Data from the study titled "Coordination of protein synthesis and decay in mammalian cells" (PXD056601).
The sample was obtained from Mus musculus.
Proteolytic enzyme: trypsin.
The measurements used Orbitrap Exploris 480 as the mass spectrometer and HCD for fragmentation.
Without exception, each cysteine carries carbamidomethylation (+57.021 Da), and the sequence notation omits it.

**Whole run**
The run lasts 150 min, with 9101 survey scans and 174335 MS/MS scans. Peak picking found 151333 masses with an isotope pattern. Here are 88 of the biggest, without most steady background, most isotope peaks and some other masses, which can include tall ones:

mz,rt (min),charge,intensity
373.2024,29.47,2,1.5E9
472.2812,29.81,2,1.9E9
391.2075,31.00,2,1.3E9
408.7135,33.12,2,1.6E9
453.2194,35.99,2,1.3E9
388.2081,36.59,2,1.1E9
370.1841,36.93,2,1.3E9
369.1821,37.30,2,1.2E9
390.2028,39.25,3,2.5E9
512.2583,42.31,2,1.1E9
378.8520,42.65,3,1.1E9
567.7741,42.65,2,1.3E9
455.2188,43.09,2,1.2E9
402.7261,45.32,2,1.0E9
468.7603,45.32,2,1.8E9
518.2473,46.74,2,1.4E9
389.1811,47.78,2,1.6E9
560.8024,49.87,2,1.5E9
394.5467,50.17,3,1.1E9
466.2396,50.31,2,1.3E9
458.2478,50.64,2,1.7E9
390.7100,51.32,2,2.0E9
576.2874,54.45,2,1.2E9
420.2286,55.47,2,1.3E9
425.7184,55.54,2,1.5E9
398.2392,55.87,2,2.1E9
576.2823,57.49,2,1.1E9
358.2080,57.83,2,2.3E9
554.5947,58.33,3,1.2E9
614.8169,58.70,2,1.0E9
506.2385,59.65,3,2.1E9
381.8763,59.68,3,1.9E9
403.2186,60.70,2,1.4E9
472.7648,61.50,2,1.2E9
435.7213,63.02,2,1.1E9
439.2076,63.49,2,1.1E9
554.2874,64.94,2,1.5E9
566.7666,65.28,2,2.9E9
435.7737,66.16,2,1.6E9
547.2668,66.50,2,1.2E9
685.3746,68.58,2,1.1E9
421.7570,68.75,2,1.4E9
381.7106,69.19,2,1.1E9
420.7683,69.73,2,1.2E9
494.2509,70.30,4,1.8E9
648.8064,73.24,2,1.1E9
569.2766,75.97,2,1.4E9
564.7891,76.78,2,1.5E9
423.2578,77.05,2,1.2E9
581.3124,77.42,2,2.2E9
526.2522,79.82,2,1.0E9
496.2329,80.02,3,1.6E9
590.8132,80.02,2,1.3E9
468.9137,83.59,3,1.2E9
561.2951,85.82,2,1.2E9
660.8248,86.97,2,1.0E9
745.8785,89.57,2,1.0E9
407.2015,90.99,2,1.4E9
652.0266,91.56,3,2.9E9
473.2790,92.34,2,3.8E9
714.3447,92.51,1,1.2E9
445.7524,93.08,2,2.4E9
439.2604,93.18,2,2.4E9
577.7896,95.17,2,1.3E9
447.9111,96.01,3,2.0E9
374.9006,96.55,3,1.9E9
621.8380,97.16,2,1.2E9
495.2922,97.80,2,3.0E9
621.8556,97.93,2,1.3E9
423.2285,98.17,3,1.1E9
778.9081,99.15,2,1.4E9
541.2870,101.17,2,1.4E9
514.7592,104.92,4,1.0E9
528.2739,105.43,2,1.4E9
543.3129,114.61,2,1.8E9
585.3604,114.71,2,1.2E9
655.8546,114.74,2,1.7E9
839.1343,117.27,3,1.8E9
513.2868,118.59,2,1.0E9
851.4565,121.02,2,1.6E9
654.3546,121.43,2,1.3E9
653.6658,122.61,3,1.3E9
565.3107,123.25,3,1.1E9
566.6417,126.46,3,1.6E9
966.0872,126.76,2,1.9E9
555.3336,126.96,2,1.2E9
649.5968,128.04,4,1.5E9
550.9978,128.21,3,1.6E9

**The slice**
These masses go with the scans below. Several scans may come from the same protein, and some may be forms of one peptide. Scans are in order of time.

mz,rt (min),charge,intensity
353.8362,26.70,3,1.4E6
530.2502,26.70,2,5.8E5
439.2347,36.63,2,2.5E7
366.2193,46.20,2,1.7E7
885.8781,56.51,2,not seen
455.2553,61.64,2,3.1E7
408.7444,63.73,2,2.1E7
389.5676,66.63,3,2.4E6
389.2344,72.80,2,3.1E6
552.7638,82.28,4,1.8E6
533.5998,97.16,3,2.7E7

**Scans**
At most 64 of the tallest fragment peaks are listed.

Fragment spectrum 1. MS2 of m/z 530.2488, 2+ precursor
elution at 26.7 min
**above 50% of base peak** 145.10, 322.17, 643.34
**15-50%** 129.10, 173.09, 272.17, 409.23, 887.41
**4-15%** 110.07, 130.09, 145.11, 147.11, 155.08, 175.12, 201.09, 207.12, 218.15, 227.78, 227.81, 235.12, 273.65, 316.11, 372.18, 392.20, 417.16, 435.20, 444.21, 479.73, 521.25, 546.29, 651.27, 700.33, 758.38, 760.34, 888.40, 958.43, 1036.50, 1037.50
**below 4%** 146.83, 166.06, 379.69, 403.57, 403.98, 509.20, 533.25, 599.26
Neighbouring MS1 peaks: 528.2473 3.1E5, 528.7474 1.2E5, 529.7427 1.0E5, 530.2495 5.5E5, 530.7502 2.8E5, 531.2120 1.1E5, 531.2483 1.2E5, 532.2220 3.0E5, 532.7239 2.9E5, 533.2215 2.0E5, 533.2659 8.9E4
Peak assignments:
175.12	y1
272.17	y2
409.23	y3
546.29	y4
273.65	y4^2
643.34	y5
322.17	y5^2
758.38	y6
379.69	y6^2
887.41	y7
444.21	y7^2
479.73	y8^2
173.09	b2
417.16	b4
651.27	b6
392.20	y3-17
435.20	y7-18^2
155.08	b2-18
145.10	a2
521.25	prec-18^2
201.09	AE internal
207.12	PH-28 internal
235.12	PH internal
316.11	AED internal
372.18	PHH internal
110.07	immonium H
Peptide call: TAEDPHHPR
Probability correct: 99%
Protein: HSPB1-associated protein 1 (Hspbap1, Q8BK58)

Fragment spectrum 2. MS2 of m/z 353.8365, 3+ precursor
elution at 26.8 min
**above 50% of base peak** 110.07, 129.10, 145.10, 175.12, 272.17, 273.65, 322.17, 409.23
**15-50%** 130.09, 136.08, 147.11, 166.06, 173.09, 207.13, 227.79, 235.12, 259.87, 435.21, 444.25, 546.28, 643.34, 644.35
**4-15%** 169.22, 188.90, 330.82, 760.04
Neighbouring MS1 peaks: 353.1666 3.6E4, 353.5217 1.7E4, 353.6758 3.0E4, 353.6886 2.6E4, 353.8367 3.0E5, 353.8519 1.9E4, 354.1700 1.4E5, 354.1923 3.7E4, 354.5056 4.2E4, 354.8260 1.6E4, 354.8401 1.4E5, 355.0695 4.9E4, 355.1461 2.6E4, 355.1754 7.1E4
The same neutral mass as scan 1, at another charge and at about the same time. Recurring here: that scan's b2, y1, y2, y3, y4, y4^2, y5 and y5^2.
Peak assignments:
175.12	y1
272.17	y2
409.23	y3
546.28	y4
273.65	y4^2
643.34	y5
322.17	y5^2
173.09	b2
435.21	y7-18^2
145.10	a2
207.13	PH-28 internal
235.12	PH internal
110.07	immonium H
Peptide call: TAEDPHHPR
Probability correct: 99%
Protein: HSPB1-associated protein 1 (Hspbap1, Q8BK58)

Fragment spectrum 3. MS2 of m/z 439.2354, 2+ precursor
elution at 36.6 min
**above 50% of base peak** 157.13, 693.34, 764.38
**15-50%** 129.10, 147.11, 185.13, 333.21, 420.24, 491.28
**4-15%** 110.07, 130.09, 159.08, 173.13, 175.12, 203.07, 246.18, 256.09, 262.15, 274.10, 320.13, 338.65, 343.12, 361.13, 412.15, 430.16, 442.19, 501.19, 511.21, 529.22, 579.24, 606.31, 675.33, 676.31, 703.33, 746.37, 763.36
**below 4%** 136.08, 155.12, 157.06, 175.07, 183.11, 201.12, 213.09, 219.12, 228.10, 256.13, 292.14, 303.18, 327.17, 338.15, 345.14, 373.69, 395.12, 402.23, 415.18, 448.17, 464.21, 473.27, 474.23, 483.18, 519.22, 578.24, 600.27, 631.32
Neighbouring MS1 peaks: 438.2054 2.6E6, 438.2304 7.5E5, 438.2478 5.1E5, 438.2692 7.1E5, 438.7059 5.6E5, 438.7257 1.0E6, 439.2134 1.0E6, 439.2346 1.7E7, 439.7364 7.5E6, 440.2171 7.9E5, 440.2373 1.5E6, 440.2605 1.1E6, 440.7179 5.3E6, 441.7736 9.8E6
Peak assignments:
147.11	y1
246.18	y2
333.21	y3
420.24	y4
491.28	y5
606.31	y6
693.34	y7
764.38	y8
185.13	b2
129.10	y1-18
130.09	y1-17
402.23	y4-18
473.27	y5-18
675.33	y7-18
676.31	y7-17
746.37	y8-18
373.69	y8-18^2
157.13	a2
157.06	SS-18 internal
159.08	AS internal
175.07	SS internal
203.07	SD internal
256.09	ASD-18 internal
274.10	ASD internal
345.14	ASDA internal
361.13	SDAS internal
Peptide call: LASDASSVK
Probability correct: 99%
Protein: ATP-dependent translocase ABCB1 (Abcb1b, P06795)

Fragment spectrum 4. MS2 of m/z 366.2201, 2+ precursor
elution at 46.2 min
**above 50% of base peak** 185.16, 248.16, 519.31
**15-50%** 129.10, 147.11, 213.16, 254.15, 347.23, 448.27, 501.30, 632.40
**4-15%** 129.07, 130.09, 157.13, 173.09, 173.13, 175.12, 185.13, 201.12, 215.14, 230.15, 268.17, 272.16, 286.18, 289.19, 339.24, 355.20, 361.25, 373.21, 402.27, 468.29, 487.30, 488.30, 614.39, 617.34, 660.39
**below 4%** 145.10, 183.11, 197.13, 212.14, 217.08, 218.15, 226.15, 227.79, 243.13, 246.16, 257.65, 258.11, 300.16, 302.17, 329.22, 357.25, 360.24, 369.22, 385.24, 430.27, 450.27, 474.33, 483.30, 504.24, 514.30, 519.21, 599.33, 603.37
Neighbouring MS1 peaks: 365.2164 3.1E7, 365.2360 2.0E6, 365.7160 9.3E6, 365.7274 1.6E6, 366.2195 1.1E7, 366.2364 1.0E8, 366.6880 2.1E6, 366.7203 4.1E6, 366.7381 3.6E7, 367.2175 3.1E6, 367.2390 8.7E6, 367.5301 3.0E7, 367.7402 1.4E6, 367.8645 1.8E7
Peak assignments:
147.11	y1
248.16	y2
361.25	y3
474.33	y4
603.37	y5
660.39	y6
129.07	b2
258.11	b3
129.10	y1-18
130.09	y1-17
230.15	y2-18
300.16	GEI internal
Peptide call: AGEILTK
Probability correct: 99%
Protein: ATP-dependent translocase ABCB1 (Abcb1b, P06795) (or a close relative)

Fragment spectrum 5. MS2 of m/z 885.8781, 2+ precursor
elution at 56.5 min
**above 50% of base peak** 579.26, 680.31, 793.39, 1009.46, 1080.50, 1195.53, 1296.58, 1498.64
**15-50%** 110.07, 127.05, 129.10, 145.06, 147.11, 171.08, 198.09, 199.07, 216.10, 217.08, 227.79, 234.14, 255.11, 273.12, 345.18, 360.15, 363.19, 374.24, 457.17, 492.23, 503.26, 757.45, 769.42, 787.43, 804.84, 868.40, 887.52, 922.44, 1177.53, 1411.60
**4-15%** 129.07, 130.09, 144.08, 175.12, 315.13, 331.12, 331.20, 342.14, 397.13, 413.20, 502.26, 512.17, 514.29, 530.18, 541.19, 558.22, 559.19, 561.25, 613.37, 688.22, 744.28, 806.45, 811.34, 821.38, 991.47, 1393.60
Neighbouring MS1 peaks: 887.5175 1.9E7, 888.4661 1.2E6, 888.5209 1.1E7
Peak assignments:
147.11	y1
234.14	y2
363.19	y3
492.23	y4
579.26	y5
680.31	y6
793.39	y7
922.44	y8
1009.46	y9
1080.50	y10
1195.53	y11
1296.58	y12
1411.60	y13
1498.64	y14
145.06	b2
273.12	b3
360.15	b4
129.10	y1-18
130.09	y1-17
345.18	y3-18
561.25	y5-18
991.47	y9-18
1177.53	y11-18
1393.60	y13-18
804.84	y15-18^2
127.05	b2-18
255.11	b3-18
342.14	b4-18
457.17	b5-18
558.22	b6-18
559.19	b6-17
744.28	b8-18
198.09	SQ-18 internal
199.07	DT-18 internal
216.10	SQ internal
217.08	DT internal
331.12	QSD internal
Peptide call: GSQSDTDASELTSEESK
Probability correct: 99%
Protein: ATP-dependent translocase ABCB1 (Abcb1b, P06795)

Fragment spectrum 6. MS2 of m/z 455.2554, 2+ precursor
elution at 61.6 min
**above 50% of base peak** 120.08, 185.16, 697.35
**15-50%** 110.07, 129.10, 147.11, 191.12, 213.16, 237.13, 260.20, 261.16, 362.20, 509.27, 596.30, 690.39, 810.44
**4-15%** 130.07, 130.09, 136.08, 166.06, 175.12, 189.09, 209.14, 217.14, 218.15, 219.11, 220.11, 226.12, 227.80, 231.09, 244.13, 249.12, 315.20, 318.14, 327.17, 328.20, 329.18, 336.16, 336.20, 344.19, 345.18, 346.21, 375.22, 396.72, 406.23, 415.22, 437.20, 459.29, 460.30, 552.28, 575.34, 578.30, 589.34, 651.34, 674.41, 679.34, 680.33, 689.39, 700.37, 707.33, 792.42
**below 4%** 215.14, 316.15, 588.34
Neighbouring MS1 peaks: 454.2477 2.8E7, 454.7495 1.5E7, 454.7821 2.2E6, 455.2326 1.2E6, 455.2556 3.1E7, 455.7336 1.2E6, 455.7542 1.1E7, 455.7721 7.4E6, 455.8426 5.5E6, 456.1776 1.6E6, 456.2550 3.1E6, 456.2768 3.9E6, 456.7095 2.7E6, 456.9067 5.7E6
Peak assignments:
147.11	y1
261.16	y2
362.20	y3
509.27	y4
596.30	y5
697.35	y6
810.44	y7
213.16	b2
129.10	y1-18
130.09	y1-17
244.13	y2-17
344.19	y3-18
345.18	y3-17
578.30	y5-18
679.34	y6-18
680.33	y6-17
792.42	y7-18
396.72	y7-18^2
185.16	a2
189.09	TS internal
215.14	LT internal
249.12	FT internal
318.14	TSF-18 internal
336.16	TSF internal
437.20	TSFT internal
120.08	immonium F
Peptide call: VLTSFTNK
Probability correct: 99%
Protein: ATP-dependent translocase ABCB1 (Abcb1b, P06795)
Likely also present: AFTELQAK (2+), giving y2 218.15, b2 219.11, y3 346.21, y4 459.29, y5 588.34, y6 689.39

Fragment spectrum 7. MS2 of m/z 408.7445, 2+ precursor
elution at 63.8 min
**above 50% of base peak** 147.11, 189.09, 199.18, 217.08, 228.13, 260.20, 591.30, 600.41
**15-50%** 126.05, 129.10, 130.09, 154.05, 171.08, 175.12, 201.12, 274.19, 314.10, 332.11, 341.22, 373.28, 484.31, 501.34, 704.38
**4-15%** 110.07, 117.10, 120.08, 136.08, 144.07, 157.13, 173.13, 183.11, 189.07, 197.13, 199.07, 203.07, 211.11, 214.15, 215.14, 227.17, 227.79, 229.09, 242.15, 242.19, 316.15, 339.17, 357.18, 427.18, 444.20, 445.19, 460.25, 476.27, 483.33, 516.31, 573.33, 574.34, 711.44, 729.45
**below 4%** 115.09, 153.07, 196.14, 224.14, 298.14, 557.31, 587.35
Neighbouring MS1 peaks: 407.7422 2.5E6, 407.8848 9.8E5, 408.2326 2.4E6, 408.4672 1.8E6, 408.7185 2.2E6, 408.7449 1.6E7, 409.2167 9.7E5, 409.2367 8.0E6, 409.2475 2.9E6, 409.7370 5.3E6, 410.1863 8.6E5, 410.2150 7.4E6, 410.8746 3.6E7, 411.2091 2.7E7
Peak assignments:
147.11	y1
260.20	y2
373.28	y3
501.34	y4
600.41	y5
729.45	y6
217.08	b2
316.15	b3
444.20	b4
129.10	y1-18
130.09	y1-17
242.19	y2-18
483.33	y4-18
484.31	y4-17
711.44	y6-18
199.07	b2-18
298.14	b3-18
427.18	b4-17
189.09	a2
199.18	IL-28 internal
214.15	QI-28 internal
227.17	IL internal
228.13	VQ internal
242.15	QI internal
339.17	EVQ-18 internal
341.22	VQI internal
357.18	EVQ internal
Peptide call: SEVQILK
Probability correct: 85%
Not ruled out: SEVQLLK, probability 15%
The sequence fits with Ile and with Leu.
Protein: ATP-dependent translocase ABCB1 (Abcb1b, P06795) (or a close relative)

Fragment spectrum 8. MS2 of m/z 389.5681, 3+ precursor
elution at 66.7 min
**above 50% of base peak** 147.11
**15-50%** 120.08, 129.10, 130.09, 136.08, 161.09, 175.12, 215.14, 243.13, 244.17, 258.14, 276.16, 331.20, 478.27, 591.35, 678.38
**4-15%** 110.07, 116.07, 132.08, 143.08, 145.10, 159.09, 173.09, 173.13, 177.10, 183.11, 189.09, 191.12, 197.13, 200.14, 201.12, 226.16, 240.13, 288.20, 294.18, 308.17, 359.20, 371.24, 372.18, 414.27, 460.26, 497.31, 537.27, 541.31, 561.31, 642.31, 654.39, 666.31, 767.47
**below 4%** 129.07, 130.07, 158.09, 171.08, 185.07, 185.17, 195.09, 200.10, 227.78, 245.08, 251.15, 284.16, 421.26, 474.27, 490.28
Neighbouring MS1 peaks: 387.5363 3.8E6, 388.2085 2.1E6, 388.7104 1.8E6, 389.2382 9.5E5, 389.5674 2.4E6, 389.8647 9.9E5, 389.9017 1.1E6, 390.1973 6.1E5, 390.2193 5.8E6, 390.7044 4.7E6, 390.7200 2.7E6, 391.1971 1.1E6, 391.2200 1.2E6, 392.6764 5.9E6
Peak assignments:
147.11	y1
541.31	y5
654.39	y6
767.47	y7
173.09	b2
129.10	y1-18
130.09	y1-17
145.10	a2
308.17	IGH internal
421.26	LIGH internal
110.07	immonium H
Peptide call: TAQVLIGHISK
Probability correct: 98%
Protein: General transcription factor 3C polypeptide 4 (Gtf3c4, Q8BMQ2)
Likely also present: TSLFSPK (2+), giving b2 189.09, y2 244.17, y3 331.20, y4 478.27, y5 591.35, y6 678.38

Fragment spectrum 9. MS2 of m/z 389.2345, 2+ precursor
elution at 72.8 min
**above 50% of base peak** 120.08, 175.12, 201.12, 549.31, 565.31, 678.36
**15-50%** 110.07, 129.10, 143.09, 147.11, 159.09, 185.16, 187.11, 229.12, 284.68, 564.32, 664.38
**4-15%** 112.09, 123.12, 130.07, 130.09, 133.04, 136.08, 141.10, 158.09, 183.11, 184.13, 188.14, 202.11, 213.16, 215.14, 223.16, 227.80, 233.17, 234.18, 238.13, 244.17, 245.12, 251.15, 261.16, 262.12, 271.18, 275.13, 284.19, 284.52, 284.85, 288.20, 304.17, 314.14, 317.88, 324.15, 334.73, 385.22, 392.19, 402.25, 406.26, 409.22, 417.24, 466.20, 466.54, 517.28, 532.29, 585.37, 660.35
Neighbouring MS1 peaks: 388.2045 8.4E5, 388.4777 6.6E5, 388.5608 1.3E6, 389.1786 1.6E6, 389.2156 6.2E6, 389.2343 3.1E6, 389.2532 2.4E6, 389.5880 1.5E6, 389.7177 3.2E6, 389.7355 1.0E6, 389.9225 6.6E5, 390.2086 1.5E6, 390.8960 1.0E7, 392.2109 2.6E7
Peak assignments:
175.12	y1
409.22	y3
565.31	y5
664.38	y6
213.16	b2
158.09	y1-17
245.12	y2-17
392.19	y3-17
185.16	a2
304.17	GVF internal
112.09	immonium R-17
120.08	immonium F
Peptide call: IVGVFSR
Probability correct: 95%
Protein: ATP-dependent translocase ABCB1 (Abcb1b, P06795)

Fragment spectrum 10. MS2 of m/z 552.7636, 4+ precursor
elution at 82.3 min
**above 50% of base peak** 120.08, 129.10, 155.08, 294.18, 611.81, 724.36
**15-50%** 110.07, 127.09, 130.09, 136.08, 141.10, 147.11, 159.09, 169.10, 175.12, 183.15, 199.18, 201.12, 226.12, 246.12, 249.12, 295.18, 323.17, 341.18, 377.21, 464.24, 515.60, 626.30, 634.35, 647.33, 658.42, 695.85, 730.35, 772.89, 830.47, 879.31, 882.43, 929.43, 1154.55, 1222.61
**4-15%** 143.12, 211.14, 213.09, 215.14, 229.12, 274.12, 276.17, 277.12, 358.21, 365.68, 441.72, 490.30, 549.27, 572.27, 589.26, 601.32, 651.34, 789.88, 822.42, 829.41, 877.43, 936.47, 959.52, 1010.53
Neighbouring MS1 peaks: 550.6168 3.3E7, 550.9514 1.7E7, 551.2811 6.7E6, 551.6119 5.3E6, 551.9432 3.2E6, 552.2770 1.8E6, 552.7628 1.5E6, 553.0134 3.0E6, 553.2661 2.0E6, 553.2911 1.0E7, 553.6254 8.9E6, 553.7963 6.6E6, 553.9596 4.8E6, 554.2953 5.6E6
Peak assignments:
175.12	y1
276.17	y2
377.21	y3
490.30	y4
634.35	y6
936.47	y9
601.32	y11^2
789.88	y14^2
110.07	immonium H
120.08	immonium F
159.09	immonium W
Peptide call: QDISWFDDHKNSTGSLTTR
Probability correct: 99%
Protein: ATP-dependent translocase ABCB1 (Abcb1b, P06795)

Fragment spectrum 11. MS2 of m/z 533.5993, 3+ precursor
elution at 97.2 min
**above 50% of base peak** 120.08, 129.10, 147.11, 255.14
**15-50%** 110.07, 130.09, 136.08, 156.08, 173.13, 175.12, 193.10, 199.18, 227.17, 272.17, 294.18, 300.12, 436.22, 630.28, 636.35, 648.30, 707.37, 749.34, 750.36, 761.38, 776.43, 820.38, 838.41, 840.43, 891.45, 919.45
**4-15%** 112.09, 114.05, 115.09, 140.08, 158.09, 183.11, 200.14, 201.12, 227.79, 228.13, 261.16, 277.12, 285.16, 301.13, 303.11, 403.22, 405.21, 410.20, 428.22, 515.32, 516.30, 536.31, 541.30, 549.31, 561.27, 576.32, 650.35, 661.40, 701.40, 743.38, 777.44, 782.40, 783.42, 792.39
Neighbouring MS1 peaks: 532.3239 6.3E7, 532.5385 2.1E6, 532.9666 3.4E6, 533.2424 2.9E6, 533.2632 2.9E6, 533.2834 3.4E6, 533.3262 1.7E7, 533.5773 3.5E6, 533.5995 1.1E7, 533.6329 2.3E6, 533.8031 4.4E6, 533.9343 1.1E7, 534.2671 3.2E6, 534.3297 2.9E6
Peak assignments:
147.11	y1
294.18	y2
536.31	y4
650.35	y5
707.37	y6
838.41	y7
561.27	b5
648.30	b6
761.38	b7
129.10	y1-18
130.09	y1-17
405.21	y3-18
630.28	b6-18
743.38	b7-18
193.10	a2
285.16	GNL internal
300.12	PDS internal
428.22	KPDS internal
120.08	immonium F
136.08	immonium Y
Peptide call: GYKPDSIMGNLEFK
Probability correct: 99%
Protein: ATP-dependent translocase ABCB1 (Abcb1b, P06795)

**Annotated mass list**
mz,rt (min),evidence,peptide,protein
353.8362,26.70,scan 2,TAEDPHHPR,Hspbap1
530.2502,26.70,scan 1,TAEDPHHPR,Hspbap1
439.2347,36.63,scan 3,LASDASSVK,Abcb1b
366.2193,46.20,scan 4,AGEILTK,Abcb1b (or a close relative)
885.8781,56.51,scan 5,GSQSDTDASELTSEESK,Abcb1b
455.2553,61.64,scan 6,VLTSFTNK,Abcb1b
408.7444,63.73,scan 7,SEVQILK,Abcb1b (or a close relative)
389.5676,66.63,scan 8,TAQVLIGHISK,Gtf3c4
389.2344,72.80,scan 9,IVGVFSR,Abcb1b
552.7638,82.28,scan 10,QDISWFDDHKNSTGSLTTR,Abcb1b
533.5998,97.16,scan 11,GYKPDSIMGNLEFK,Abcb1b

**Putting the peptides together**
- Scans 3, 4, 5, 6, 7, 9, 10 and 11: 8 peptides of ATP-dependent translocase ABCB1 (Abcb1b, P06795). These scans cover residues 234-241, 381-394, 404-410, 642-658, 733-739, 778-784 and 797-824 of its 1276 residues. 2 of the peptides could also come from a close relative.